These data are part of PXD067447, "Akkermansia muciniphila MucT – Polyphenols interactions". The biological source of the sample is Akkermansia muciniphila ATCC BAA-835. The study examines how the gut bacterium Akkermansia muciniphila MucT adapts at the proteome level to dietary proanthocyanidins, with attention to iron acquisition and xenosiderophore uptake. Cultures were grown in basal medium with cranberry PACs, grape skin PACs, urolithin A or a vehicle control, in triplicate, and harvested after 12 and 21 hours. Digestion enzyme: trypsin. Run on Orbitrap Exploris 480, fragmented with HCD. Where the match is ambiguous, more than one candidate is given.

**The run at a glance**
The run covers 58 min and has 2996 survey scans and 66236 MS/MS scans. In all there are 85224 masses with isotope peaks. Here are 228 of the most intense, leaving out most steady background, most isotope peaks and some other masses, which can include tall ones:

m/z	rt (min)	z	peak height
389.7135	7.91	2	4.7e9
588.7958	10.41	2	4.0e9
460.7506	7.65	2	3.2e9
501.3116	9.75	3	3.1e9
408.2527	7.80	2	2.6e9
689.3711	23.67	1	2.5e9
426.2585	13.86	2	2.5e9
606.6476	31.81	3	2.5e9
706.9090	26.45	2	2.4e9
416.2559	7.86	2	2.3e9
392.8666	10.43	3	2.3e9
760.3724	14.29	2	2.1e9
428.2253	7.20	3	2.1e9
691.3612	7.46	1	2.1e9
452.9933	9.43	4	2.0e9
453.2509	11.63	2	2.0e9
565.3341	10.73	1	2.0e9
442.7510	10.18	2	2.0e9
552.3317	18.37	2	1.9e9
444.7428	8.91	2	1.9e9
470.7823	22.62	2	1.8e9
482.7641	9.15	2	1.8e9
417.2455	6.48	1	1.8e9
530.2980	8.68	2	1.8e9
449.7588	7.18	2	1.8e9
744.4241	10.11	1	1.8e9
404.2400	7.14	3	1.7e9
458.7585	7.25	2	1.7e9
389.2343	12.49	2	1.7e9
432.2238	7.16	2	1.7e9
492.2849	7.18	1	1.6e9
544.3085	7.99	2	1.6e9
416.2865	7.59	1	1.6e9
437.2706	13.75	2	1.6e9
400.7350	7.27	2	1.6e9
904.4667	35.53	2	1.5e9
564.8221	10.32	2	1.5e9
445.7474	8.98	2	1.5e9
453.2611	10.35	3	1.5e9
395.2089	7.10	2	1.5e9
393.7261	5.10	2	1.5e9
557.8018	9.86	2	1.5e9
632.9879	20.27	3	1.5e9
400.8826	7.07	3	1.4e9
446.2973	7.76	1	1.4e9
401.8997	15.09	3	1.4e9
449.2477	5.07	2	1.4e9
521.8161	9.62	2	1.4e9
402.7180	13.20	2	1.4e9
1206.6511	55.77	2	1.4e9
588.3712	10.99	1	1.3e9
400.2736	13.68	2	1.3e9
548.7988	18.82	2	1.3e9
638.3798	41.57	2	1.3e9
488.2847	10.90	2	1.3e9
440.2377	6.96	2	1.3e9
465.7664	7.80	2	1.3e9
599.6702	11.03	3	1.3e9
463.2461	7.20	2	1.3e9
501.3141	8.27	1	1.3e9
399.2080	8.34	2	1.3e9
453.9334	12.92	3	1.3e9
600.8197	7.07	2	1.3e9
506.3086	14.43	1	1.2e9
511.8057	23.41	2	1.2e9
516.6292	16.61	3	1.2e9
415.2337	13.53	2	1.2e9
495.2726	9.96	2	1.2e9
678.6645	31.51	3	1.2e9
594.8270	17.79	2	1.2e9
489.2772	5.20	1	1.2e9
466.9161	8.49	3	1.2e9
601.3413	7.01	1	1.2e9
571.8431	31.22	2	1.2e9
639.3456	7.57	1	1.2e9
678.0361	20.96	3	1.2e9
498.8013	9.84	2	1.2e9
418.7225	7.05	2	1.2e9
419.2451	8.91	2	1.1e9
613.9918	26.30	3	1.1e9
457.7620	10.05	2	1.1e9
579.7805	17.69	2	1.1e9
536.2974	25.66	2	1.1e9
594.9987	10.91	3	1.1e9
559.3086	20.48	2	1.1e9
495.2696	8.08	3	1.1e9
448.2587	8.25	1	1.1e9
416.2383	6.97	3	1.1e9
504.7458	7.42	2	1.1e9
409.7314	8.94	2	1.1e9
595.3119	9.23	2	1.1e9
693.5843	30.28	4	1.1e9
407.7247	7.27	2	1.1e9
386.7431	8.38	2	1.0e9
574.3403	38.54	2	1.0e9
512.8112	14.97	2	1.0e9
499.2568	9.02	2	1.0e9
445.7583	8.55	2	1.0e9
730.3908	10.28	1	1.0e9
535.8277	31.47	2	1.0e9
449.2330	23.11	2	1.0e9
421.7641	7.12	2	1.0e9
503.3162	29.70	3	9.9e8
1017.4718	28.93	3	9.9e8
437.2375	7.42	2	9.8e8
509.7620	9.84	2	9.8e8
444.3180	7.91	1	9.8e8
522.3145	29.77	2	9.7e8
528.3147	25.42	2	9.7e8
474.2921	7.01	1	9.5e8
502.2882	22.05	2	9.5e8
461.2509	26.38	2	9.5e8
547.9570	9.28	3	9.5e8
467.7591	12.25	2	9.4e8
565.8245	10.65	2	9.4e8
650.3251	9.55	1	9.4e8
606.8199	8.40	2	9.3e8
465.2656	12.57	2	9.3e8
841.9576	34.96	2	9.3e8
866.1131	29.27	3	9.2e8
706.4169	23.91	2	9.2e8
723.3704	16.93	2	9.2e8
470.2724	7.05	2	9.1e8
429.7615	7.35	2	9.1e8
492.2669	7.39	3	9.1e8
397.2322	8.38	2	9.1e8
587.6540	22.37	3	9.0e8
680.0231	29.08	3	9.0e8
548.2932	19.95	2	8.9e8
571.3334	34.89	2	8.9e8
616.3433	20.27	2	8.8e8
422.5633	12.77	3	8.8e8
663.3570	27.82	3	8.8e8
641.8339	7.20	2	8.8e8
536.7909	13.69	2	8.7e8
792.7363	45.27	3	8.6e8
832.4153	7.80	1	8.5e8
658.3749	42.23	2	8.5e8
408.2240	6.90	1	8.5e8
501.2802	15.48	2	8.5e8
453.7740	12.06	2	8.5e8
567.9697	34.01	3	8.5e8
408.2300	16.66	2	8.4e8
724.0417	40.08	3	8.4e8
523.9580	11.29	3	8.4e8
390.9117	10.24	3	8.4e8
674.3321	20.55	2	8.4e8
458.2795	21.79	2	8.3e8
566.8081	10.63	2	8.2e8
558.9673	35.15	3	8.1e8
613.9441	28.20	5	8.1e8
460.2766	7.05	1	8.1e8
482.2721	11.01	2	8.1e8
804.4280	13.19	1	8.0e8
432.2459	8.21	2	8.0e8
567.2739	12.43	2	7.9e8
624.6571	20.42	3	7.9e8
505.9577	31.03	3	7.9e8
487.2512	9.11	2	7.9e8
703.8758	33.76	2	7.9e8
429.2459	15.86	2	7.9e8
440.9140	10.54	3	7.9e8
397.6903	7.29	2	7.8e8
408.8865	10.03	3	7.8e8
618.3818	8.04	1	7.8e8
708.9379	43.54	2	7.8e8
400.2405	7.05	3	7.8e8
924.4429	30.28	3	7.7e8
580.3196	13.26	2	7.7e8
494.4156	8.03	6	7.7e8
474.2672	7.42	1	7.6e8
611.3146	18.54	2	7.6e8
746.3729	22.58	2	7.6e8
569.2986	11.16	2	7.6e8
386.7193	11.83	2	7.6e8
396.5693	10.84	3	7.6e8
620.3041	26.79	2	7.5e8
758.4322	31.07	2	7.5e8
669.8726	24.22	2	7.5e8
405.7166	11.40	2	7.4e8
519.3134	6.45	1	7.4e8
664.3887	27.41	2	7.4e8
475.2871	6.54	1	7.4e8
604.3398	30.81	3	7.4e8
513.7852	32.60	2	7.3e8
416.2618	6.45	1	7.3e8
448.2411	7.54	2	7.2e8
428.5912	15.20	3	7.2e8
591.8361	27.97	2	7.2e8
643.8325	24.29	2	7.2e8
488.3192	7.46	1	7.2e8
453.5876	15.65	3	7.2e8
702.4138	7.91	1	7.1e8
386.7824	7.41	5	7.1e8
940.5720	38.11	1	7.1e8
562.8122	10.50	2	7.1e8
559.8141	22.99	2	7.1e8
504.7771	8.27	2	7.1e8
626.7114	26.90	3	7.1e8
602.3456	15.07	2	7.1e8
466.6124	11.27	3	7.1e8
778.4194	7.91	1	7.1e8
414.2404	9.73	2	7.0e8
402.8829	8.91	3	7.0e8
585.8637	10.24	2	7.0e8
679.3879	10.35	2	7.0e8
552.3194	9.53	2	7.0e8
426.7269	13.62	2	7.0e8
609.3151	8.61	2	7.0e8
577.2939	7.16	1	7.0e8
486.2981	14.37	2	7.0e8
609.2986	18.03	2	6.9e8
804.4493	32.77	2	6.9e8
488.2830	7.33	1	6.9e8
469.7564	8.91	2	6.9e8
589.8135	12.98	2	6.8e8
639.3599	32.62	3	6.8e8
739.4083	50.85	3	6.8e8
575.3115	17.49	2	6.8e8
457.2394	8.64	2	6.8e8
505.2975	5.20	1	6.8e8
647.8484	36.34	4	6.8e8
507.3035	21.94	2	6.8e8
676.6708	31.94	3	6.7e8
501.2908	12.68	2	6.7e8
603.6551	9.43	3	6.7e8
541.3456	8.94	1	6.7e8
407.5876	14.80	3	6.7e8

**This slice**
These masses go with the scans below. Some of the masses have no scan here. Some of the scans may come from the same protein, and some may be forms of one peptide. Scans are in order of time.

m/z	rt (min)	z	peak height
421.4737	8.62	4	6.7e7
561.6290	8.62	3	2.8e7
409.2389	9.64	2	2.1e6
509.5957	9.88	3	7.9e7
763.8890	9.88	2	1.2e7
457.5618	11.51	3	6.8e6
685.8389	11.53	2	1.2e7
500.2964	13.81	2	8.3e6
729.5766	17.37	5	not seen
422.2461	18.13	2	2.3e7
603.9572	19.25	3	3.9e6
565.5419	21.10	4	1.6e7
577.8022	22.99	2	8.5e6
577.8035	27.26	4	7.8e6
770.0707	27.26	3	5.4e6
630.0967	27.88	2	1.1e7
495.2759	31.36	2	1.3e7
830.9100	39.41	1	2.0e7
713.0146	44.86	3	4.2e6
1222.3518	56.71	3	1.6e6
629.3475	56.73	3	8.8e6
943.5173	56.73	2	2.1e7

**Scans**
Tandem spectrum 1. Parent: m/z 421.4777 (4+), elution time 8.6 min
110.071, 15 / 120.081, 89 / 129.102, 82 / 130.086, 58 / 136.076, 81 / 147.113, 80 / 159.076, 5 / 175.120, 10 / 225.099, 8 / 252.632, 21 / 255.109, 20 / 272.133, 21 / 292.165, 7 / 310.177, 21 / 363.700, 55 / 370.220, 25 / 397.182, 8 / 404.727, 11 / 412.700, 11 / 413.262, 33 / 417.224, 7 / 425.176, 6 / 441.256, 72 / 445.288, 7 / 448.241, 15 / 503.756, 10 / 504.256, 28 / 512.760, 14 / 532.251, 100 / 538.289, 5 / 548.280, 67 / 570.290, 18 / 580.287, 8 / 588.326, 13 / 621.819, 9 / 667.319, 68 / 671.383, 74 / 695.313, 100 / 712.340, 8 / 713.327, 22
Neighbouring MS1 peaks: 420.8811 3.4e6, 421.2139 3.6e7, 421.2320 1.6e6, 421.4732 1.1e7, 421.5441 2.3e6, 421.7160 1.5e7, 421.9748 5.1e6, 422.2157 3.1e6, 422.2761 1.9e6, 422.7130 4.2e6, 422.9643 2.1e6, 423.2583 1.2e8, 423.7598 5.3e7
Labelled peaks:
H immonium	110.071
b2-NH3^2	120.081
y1	175.120
b3	370.220
y7^2	404.727
a4	413.262
internal-AESH	425.176
b4	441.256
y4	445.288
y8^2	448.241
y9-H2O^2	503.756
y9^2	512.760
y10^2	548.280
b5	588.326
y11^2	621.819
y6	671.383
Leading candidate: RVNAFAESHPEAAKR [0.90]

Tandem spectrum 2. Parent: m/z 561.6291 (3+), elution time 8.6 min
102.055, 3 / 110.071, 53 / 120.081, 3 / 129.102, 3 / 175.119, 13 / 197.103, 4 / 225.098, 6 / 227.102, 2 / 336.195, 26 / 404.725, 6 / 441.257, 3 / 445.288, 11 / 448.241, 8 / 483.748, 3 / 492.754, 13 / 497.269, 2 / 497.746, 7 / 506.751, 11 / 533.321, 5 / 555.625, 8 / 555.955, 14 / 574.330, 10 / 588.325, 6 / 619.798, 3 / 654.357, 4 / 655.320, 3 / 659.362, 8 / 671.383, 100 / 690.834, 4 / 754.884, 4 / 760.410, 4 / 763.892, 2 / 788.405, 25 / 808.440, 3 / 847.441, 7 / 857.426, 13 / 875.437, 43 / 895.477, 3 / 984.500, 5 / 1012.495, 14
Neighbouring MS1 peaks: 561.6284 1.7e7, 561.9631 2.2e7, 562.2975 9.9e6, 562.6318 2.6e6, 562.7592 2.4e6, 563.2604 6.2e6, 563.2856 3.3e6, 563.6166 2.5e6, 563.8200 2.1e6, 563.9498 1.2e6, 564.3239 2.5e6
Same neutral mass as scan 1, at another charge and at about the same time. Recurring here: that scan's b4, b5, y1, y4, y6, y7^2 and y8^2.
Labelled peaks:
E immonium	102.055
H immonium	110.071
b2-NH3^2	120.081
y1	175.119
internal-SH-CO	197.103
internal-SH	225.098
internal-PE	227.102
y6^2	336.195
y7^2	404.725
b4	441.257
y4	445.288
y8^2	448.241
internal-PEAAK	497.269
b9-H2O^2	497.746
b9^2	506.751
parent-H2O^3	555.625
parent-NH3^3	555.955
y5	574.330
b5	588.325
b11^2	619.798
y6-NH3	654.357
b12^2	655.320
b6	659.362
y6	671.383
b13^2	690.834
b14^2	754.884
a7	760.410
y14^2	763.892
b7	788.405
y7	808.440
a8	847.441
b8-H2O	857.426
b8	875.437
y8	895.477
a9	984.500
b9	1012.495
Leading candidate: RVNAFAESHPEAAKR [0.99]

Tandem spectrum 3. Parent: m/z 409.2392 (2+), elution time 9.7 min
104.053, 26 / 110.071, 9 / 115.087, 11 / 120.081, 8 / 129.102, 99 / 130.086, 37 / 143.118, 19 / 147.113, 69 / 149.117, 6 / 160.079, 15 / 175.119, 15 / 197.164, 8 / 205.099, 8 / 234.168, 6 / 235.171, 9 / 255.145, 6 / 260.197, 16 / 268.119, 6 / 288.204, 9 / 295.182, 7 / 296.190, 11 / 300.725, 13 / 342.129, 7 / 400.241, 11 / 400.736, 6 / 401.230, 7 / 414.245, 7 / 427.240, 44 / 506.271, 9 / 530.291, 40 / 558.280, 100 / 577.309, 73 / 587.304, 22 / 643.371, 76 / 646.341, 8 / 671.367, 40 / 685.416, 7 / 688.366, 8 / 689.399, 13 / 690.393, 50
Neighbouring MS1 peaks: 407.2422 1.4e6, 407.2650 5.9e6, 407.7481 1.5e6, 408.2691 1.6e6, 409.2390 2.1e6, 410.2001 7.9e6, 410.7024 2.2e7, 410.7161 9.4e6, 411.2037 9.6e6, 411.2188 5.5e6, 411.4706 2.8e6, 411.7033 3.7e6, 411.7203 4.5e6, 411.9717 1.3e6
Labelled peaks:
M immonium	104.053
y1-H2O	129.102
y1-NH3	130.086
y1	147.113
y2	260.197
b5	427.240
b6	558.280
a7	643.371
b7	671.367
Leading candidate: RGGVGMIK [0.60]

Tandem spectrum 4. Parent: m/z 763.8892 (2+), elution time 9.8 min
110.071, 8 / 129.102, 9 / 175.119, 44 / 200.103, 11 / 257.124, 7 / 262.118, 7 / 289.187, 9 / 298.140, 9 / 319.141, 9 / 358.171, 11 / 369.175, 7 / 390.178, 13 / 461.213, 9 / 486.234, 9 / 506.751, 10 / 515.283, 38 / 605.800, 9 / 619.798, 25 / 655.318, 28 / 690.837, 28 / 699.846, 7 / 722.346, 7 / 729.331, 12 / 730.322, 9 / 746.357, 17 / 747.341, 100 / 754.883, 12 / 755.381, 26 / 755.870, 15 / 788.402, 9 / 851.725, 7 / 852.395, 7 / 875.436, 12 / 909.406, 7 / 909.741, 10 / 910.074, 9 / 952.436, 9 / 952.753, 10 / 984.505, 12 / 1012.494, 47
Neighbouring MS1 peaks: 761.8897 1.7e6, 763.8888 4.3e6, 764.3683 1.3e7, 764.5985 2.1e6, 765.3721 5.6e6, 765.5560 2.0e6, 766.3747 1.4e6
Compared with scan 2, this peptide measures about 156.10 Da lighter. Shared peaks include that scan's b7, b8, b9, b9^2, b11^2, b12^2 and b13^2. Shifted by that mass: scan 2's y4 to 289.187 (y3 here), y6 to 515.283 (y5 here).
Labelled peaks:
H immonium	110.071
y1-H2O	129.102
y3	289.187
internal-PEA	298.140
internal-PEAA	369.175
b9^2	506.751
y5	515.283
b11^2	619.798
b12^2	655.318
b13^2	690.837
y7-NH3	722.346
parent-H2O^2	754.883
parent-NH3^2	755.381
b7	788.402
b8	875.436
a9	984.505
b9	1012.494
Leading candidate: RVNAFAESHPEAAK [0.90]

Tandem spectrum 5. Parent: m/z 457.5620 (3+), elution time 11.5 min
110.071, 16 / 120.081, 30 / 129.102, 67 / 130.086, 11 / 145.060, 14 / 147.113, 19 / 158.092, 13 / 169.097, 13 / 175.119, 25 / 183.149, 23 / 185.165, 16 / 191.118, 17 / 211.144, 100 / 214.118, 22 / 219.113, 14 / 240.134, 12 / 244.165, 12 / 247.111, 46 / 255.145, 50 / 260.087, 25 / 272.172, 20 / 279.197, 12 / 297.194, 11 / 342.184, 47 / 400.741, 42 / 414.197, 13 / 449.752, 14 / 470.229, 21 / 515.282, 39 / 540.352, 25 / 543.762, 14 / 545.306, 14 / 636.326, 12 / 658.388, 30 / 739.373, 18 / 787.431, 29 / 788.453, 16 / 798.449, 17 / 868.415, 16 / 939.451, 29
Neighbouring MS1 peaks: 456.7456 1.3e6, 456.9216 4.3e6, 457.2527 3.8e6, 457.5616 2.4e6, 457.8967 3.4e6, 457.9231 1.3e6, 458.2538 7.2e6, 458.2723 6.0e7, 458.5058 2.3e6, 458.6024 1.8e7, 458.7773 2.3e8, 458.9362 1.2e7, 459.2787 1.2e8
Labelled peaks:
H immonium	110.071
F immonium	120.081
y1-H2O	129.102
y1-NH3	130.086
y1	147.113
b2	214.118
y9^2	470.229
y5	515.282
y10^2	543.762
y7	739.373
y8	868.415
y9	939.451
Leading candidate: VNAFAESHPEAAK [0.99]

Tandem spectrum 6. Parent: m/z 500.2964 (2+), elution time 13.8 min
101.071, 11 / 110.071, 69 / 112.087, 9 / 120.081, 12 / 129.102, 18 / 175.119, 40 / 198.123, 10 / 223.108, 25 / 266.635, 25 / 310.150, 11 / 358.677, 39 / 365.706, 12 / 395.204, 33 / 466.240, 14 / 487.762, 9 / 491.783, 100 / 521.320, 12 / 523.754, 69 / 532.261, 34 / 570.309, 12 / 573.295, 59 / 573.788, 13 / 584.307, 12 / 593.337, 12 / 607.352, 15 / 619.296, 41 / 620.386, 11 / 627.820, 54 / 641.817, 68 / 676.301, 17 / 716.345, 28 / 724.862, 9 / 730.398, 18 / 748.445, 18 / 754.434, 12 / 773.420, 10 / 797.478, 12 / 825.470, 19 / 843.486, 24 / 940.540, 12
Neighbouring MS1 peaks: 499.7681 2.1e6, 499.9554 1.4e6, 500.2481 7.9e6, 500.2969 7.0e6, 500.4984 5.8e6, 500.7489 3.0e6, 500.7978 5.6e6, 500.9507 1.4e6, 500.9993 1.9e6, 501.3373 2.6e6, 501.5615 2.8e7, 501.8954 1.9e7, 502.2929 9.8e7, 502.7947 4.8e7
Labelled peaks:
H immonium	110.071
R-NH3 immonium	112.087
F immonium	120.081
y1	175.119
y6^2	365.706
parent-NH3^2	491.783
y5	593.337
y6	730.398
b6	754.434
a7	797.478
b7	825.470
y7	843.486
Leading candidate: RIHSLFAR [0.99]
Probably mixed in: DRAGFEVRDVHPSHYGR (4+), giving y3 395.204, y4 532.261, y5 619.296, b6 676.301, y6 716.345

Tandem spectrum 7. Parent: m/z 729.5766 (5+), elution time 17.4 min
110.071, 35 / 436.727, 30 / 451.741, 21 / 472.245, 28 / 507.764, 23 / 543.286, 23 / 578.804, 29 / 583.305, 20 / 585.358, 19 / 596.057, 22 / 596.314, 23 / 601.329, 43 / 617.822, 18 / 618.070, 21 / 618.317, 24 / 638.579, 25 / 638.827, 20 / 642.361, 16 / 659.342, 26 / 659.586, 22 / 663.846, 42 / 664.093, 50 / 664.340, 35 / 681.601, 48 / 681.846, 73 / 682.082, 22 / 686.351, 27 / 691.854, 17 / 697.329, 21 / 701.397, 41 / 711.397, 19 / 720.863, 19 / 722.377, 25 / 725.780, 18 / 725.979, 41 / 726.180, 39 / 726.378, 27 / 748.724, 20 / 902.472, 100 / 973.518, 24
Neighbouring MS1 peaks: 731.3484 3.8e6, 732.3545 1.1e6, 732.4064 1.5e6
Labelled peaks:
H immonium	110.071
b7^2	436.727
y8^2	451.741
b8^2	472.245
b9^2	507.764
b10^2	543.286
b11^2	578.804
b12-H2O^2	618.317
y6	642.361
b13^2	691.854
parent-H2O^5	725.780
parent-NH3^5	725.979
parent-NH3^5 13C	726.180
parent-NH3^5 13C2	726.378
b21^3	748.724
y8	902.472
y9	973.518
Leading candidate: HARQEIHAAAAPEPERTLPPAHSTTAPYGEIPAR via the M+1 peak [0.90]

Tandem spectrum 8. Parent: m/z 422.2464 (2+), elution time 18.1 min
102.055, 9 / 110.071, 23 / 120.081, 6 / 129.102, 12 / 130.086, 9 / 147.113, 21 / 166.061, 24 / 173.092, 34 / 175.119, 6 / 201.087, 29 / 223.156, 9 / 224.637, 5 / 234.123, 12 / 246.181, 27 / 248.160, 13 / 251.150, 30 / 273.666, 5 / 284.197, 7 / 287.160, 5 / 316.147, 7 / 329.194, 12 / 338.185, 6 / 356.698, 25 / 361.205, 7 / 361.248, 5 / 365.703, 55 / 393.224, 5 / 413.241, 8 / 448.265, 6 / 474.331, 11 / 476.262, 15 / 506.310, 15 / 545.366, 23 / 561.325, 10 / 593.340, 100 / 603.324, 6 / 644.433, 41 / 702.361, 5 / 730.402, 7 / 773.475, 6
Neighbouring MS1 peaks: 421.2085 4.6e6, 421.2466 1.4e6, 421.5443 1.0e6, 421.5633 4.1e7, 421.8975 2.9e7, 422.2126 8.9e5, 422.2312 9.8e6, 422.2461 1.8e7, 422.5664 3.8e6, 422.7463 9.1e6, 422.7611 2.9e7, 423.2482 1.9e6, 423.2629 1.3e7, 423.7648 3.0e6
Against scan 6, this peptide measures about 156.10 Da lighter. Recurring here: that scan's y1, y5, y6 and y6^2.
Labelled peaks:
H immonium	110.071
F immonium	120.081
y1	175.119
a2	223.156
b2	251.150
b3	338.185
y6-H2O^2	356.698
y6^2	365.703
y3	393.224
parent-H2O^2	413.241
y4	506.310
y5	593.340
y6	730.402
Leading candidate: IHSLFAR [0.99]
Probably mixed in: ATRFPETVDVK (3+), giving y1 147.113, b2 173.092, y2 246.181, b3 329.194, y3 361.205, b4 476.262, y5 561.325, b6 702.361

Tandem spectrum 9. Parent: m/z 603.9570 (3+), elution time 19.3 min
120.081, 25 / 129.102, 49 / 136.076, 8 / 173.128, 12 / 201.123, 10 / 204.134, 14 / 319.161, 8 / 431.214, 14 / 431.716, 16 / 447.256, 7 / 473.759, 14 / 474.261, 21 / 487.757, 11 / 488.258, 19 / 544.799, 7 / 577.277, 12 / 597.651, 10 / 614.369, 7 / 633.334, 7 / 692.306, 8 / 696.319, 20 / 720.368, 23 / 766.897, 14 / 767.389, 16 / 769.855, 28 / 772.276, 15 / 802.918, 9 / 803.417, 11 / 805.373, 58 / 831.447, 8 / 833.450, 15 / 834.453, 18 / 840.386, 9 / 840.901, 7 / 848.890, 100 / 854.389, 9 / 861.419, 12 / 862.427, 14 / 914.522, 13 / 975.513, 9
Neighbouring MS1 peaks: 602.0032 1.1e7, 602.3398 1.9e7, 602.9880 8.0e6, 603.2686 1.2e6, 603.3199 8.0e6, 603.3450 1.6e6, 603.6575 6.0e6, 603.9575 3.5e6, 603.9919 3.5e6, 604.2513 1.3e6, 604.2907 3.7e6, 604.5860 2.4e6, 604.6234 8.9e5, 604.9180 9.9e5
Labelled peaks:
F immonium	120.081
a2	173.128
b2	201.123
y4	577.277
y5	692.306
y11^2	696.319
y12^2	769.855
y13^2	805.373
y14^2	848.890
Leading candidate: ISAFNSRENVDEVC[Propionamide]R [0.35]

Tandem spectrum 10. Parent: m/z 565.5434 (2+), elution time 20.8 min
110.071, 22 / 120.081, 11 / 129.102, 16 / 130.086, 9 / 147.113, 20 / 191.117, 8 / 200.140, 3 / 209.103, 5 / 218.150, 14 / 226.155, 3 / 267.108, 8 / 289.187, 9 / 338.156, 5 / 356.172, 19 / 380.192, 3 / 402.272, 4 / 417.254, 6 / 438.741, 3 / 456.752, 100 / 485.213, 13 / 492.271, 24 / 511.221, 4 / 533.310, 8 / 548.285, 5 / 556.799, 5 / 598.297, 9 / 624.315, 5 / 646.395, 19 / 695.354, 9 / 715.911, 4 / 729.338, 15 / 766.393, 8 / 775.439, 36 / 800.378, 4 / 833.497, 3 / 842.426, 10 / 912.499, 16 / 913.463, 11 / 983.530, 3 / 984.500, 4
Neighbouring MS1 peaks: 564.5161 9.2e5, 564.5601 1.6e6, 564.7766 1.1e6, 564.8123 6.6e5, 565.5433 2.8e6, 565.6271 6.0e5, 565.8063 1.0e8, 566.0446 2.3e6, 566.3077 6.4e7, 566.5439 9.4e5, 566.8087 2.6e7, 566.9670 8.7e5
Labelled peaks: none
Leading candidate: unassigned
A peptide near this m/z would explain some peaks: FAHEIMLAAK (2+), giving y1 147.113, y2 218.150, y3 289.187, b3 356.172, y4 402.272, b4 485.213, y5 533.310, b5 598.297, y6 646.395, b6 729.338, y7 775.439, b7 842.426, y8 912.499, b8 913.463, y9 983.530, b9 984.500

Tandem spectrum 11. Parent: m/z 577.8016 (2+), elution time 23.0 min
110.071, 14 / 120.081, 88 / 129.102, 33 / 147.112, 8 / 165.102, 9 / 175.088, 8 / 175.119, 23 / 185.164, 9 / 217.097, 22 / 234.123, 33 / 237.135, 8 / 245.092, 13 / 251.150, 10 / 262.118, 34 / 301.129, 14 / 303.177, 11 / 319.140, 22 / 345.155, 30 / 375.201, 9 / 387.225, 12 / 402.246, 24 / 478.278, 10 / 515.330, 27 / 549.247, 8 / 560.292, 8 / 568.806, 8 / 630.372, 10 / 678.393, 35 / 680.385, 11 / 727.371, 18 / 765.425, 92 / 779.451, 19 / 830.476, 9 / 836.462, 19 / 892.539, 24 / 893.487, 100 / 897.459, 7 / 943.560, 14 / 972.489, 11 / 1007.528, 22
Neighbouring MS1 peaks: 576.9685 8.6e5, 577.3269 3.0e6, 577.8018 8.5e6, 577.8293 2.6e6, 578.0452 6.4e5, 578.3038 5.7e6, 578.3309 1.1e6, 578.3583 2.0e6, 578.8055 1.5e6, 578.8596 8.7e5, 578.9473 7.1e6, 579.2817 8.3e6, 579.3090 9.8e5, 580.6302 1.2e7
Labelled peaks:
F immonium	120.081
y1	175.119
a2	234.123
b2-NH3	245.092
b2	262.118
b3-H2O	301.129
y2	303.177
b3	319.140
y3	402.246
y4	515.330
y5	678.393
y6	765.425
y7	836.462
y8	893.487
y9	1007.528
Leading candidate: FNGASYIVQR [0.99]

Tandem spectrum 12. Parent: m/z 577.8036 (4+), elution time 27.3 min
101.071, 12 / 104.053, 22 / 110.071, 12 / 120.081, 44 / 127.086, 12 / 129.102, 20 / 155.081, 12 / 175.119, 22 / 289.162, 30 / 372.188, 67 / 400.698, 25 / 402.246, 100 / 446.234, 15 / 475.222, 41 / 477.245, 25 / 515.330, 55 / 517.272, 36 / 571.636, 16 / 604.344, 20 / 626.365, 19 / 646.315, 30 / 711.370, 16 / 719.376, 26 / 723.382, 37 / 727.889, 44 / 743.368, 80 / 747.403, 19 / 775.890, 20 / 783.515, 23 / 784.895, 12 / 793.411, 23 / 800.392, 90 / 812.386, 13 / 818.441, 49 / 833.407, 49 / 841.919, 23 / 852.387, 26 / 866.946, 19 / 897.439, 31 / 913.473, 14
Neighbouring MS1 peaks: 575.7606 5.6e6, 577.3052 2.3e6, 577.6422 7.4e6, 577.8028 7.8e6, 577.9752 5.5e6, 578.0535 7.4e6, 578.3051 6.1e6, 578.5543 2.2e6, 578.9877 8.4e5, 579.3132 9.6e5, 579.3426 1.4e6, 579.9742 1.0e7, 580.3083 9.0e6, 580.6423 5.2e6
Labelled peaks:
Q immonium	101.071
M immonium	104.053
F immonium	120.081
y1	175.119
y2	289.162
y3	402.246
b4	477.245
y4	515.330
y5-NH3	626.365
b12^2	711.370
y12-NH3^2	719.376
b6	723.382
y12^2	727.889
b13^2	775.890
y13-NH3^2	784.895
y13^2	793.411
b14^2	833.407
y14^2	866.946
b15^2	897.439
Leading candidate: KGQYVFMNTRPVEDQLINR [0.99]

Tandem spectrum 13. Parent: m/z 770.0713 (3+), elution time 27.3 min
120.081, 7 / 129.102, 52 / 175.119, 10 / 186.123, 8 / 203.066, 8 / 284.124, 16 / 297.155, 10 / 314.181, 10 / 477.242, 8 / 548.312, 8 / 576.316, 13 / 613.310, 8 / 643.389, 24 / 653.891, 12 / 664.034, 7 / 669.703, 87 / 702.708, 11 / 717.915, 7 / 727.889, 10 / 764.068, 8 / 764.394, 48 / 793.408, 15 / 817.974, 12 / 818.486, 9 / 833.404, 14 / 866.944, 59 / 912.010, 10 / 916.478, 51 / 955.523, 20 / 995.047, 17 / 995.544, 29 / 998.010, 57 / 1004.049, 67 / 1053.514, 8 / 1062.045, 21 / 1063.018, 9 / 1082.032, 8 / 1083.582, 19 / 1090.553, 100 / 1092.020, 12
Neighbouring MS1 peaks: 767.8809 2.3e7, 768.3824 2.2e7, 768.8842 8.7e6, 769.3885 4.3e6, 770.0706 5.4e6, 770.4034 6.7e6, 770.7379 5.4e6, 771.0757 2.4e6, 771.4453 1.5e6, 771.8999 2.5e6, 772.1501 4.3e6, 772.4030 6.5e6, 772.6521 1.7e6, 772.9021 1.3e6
The same neutral mass as scan 12, in a different charge state and at about the same time. Recurring here: that scan's b4, b14^2, y1, y12^2, y13^2 and y14^2.
Labelled peaks:
F immonium	120.081
y1	175.119
b2	186.123
b3-NH3	297.155
b3	314.181
b4	477.242
b5	576.316
b10^2	613.310
y5	643.389
y12^2	727.889
parent-H2O^3	764.068
parent-NH3^3	764.394
y13^2	793.408
b14^2	833.404
y14^2	866.944
y15^2	916.478
y16^2	998.010
y17-NH3^2	1053.514
y17^2	1062.045
y18-NH3^2	1082.032
y9	1083.582
y18^2	1090.553
Leading candidate: KGQYVFMNTRPVEDQLINR [0.99]

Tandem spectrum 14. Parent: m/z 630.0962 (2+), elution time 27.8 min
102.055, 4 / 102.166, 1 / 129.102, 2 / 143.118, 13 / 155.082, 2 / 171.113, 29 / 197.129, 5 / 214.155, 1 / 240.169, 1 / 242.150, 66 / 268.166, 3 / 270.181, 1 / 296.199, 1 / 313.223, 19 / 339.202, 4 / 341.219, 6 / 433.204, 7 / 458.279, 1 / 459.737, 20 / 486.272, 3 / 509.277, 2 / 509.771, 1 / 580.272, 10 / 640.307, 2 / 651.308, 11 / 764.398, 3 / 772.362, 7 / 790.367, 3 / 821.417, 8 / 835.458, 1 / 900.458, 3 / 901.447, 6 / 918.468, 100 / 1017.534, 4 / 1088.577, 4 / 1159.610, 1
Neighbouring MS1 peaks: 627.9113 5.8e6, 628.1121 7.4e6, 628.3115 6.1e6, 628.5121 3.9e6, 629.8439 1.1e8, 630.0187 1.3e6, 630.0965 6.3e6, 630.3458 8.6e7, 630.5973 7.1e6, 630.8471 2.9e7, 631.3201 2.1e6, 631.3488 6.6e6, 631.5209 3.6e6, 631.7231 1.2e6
Labelled peaks: none
Leading candidate: none found
A peptide near this m/z would explain some peaks: VAAVPGIAFGNDK (2+), giving b2 171.113, b3 242.150, b4 341.219, y4 433.204, y5 580.272, y6 651.308, y7 764.398, y8 821.417, y9 918.468, y10 1017.534, y11 1088.577, y12 1159.610

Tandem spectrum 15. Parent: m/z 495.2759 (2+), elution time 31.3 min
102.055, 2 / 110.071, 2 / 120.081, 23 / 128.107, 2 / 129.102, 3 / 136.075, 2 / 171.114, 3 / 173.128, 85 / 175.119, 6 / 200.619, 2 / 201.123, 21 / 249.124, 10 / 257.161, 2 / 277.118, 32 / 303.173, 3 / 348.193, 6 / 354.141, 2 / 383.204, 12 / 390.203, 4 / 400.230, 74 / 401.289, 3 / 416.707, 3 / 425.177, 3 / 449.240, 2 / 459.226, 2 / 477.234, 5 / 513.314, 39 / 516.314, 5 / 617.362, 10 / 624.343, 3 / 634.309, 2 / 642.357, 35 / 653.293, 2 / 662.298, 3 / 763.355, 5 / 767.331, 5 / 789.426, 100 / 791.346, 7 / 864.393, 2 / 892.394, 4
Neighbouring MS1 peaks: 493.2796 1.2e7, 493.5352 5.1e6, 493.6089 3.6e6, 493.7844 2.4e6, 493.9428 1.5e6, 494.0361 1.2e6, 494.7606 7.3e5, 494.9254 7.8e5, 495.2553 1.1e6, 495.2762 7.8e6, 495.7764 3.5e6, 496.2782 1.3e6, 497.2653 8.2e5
Labelled peaks:
E immonium	102.055
F immonium	120.081
a2	173.128
y1	175.119
y4^2	200.619
b2	201.123
internal-FE-CO	249.124
y5^2	257.161
internal-FE	277.118
b3	348.193
y4-NH3	383.204
internal-IFE	390.203
y4	400.230
a4	449.240
b4-H2O	459.226
b4	477.234
y5	513.314
y6-H2O	624.343
y6	642.357
y7	789.426
Leading candidate: SIFEIPGAR [0.99]

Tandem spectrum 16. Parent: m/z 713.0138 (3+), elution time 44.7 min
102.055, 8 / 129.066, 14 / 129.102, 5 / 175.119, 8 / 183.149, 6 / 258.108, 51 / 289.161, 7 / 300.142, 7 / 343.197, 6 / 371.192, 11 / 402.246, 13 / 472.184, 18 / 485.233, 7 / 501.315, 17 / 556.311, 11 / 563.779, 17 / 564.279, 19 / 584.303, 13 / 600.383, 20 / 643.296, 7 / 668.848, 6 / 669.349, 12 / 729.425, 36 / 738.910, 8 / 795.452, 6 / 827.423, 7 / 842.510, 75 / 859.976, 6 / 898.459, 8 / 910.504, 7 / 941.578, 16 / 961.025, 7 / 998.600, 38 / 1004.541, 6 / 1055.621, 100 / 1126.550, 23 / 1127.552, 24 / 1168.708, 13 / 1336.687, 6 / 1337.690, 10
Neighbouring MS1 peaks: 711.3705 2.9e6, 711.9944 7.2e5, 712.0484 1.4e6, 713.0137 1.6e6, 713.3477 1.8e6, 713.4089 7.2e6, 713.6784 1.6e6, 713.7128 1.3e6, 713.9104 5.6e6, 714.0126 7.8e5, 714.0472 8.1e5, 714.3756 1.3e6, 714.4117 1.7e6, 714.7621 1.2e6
Labelled peaks:
E immonium	102.055
y1	175.119
b3	300.142
b5	472.184
y10^2	563.779
y10^2 13C	564.279
y5	643.296
y12^2	668.848
y7	827.423
y8	898.459
y10	1126.550
y10 13C	1127.552
y12	1336.687
Leading candidate: [Delta:H(2)C(2)]-CGIGDVTEPLPMAAIEAMHR [0.30]

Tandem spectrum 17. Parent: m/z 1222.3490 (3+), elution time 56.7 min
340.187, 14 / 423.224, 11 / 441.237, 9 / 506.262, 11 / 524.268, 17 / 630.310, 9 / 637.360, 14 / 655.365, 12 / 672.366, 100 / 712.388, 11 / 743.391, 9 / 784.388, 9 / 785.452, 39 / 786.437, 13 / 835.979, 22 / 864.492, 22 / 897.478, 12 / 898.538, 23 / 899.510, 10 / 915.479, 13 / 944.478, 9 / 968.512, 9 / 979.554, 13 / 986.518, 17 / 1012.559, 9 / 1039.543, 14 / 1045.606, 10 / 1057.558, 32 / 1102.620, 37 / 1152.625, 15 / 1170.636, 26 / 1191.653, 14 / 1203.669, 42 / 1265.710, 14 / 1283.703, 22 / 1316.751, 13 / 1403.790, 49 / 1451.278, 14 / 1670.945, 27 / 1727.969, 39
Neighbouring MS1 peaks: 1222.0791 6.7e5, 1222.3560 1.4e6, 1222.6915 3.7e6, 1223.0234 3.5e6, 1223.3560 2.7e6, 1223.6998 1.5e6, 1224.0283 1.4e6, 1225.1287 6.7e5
Labelled peaks:
internal-PIE	340.187
internal-PIET	441.237
internal-PIETTI	655.365
b7	672.366
b8	743.391
y7	785.452
y16^2	835.979
y17^2	864.492
b10-H2O	897.478
y8	898.538
b10	915.479
b11-H2O	968.512
b11	986.518
b12-H2O	1039.543
y9	1045.606
b12	1057.558
y10	1102.620
b13-H2O	1152.625
b13	1170.636
y23^2	1191.653
y11	1203.669
b14-H2O	1265.710
b14	1283.703
y12	1316.751
y13	1403.790
y16	1670.945
y17	1727.969
Leading candidate: ISALTDAATAAALIPIETTIGPGISITGFLLPLSEAR [0.90]

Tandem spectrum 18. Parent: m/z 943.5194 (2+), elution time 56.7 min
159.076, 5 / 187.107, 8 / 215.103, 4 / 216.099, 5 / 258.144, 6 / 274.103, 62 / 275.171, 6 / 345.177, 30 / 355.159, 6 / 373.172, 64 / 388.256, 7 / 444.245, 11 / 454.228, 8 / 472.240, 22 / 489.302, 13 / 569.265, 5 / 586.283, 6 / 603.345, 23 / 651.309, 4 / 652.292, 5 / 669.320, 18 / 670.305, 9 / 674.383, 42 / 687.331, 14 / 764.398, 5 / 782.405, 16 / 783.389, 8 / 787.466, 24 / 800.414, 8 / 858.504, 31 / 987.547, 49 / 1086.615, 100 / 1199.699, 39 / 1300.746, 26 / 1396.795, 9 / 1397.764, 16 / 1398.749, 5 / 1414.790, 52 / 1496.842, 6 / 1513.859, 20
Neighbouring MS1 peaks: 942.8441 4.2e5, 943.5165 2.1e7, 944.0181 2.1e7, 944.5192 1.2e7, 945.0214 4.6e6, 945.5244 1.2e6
Labelled peaks:
b2	159.076
internal-DV-CO	187.107
internal-DV	215.103
internal-NT	216.099
y2-NH3	258.144
b3	274.103
y2	275.171
a4	345.177
b4-H2O	355.159
b4	373.172
y3	388.256
a5	444.245
b5-H2O	454.228
b5	472.240
y4	489.302
b6	586.283
y5	603.345
b7-H2O	669.320
b7-NH3	670.305
y6	674.383
b7	687.331
b8-H2O	782.405
b8-NH3	783.389
y7	787.466
b8	800.414
y8	858.504
y9	987.547
y10	1086.615
y11	1199.699
y12	1300.746
y13-NH3	1397.764
y13	1414.790
y14-NH3	1496.842
y14	1513.859
Leading candidate: SADVVNTIVEAIANTLQK [0.99]

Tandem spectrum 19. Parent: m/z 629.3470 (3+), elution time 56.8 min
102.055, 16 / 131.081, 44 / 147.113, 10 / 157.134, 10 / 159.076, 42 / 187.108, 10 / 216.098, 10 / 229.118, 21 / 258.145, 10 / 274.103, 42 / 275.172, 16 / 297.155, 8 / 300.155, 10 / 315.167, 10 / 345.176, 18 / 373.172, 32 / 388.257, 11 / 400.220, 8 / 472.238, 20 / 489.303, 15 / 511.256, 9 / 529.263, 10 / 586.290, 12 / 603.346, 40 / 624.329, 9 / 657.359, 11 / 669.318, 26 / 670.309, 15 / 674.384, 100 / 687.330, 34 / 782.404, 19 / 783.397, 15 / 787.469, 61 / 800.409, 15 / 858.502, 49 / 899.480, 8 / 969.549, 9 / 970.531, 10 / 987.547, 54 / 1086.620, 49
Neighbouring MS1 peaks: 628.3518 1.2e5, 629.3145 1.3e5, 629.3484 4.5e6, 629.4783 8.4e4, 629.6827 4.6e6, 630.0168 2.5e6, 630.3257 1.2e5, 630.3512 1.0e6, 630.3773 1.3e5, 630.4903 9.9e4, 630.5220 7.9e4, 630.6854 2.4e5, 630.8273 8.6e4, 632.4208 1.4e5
Same neutral mass as scan 18, at another charge and at about the same time. Shared peaks include scan 18's y3, y4, y5, y6, y7, y8, y9 and y10.
Labelled peaks:
E immonium	102.055
a2	131.081
y1	147.113
b2	159.076
internal-NT	216.098
internal-VE	229.118
y2-NH3	258.145
b3	274.103
y2	275.172
internal-VNT-H2O	297.155
internal-VEA	300.155
internal-VNT	315.167
a4	345.176
b4	373.172
y3	388.257
internal-IANT	400.220
b5	472.238
y4	489.303
b6	586.290
y5	603.346
y6-NH3	657.359
b7-H2O	669.318
b7-NH3	670.309
y6	674.384
b7	687.330
b8-H2O	782.404
b8-NH3	783.397
y7	787.469
b8	800.409
y8	858.502
b9	899.480
y9-H2O	969.549
y9-NH3	970.531
y9	987.547
y10	1086.620
Leading candidate: SADVVNTIVEAIANTLQK [0.99]

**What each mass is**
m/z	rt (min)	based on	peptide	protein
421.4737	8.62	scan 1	RVNAFAESHPEAAKR	LL-diaminopimelate aminotransferase (B2URC5)
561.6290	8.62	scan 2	RVNAFAESHPEAAKR	LL-diaminopimelate aminotransferase (B2URC5)
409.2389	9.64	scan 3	RGGVGMIK (uncertain)	mutL, if the peptide is right
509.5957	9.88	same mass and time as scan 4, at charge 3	RVNAFAESHPEAAK	LL-diaminopimelate aminotransferase (B2URC5)
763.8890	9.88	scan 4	RVNAFAESHPEAAK	LL-diaminopimelate aminotransferase (B2URC5)
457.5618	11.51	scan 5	VNAFAESHPEAAK	LL-diaminopimelate aminotransferase (B2URC5)
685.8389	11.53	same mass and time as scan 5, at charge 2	VNAFAESHPEAAK	LL-diaminopimelate aminotransferase (B2URC5)
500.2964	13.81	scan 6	RIHSLFAR	LL-diaminopimelate aminotransferase (B2URC5)
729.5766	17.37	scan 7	HARQEIHAAAAPEPERTLPPAHSTTAPYGEIPAR via the M+1 peak	mutL
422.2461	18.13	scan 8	IHSLFAR	LL-diaminopimelate aminotransferase (B2URC5)
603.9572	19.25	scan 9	ISAFNSRENVDEVC[Propionamide]R (only a guess)	LL-diaminopimelate aminotransferase (B2URC5), if the peptide is right
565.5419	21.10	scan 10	unassigned	-
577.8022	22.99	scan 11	FNGASYIVQR	LL-diaminopimelate aminotransferase (B2URC5)
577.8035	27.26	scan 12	KGQYVFMNTRPVEDQLINR	mutL
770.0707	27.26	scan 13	KGQYVFMNTRPVEDQLINR	mutL
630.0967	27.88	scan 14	unassigned	-
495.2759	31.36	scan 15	SIFEIPGAR	LL-diaminopimelate aminotransferase (B2URC5)
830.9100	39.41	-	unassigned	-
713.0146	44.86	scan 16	[Delta:H(2)C(2)]-CGIGDVTEPLPMAAIEAMHR (only a guess)	LL-diaminopimelate aminotransferase (B2URC5), if the peptide is right
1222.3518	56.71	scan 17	ISALTDAATAAALIPIETTIGPGISITGFLLPLSEAR	mutL
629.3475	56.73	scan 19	SADVVNTIVEAIANTLQK	mutL
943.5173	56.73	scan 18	SADVVNTIVEAIANTLQK	mutL

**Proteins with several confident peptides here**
- Scans 1, 2, 4, 5, 6, 8, 11 and 15: 7 peptides of LL-diaminopimelate aminotransferase (Amuc_1185, B2URC5). These scans cover residues 141-155, 350-358, 411-420 and 524-531 of its 531 residues. Scans 9 and 16 may belong here too.
- Scans 7, 12, 13, 17, 18 and 19: 4 peptides of DNA mismatch repair protein MutL (mutL, B2ULE2). These scans cover residues 209-245, 249-267 and 311-362 of its 633 residues. Scan 3 may belong here too.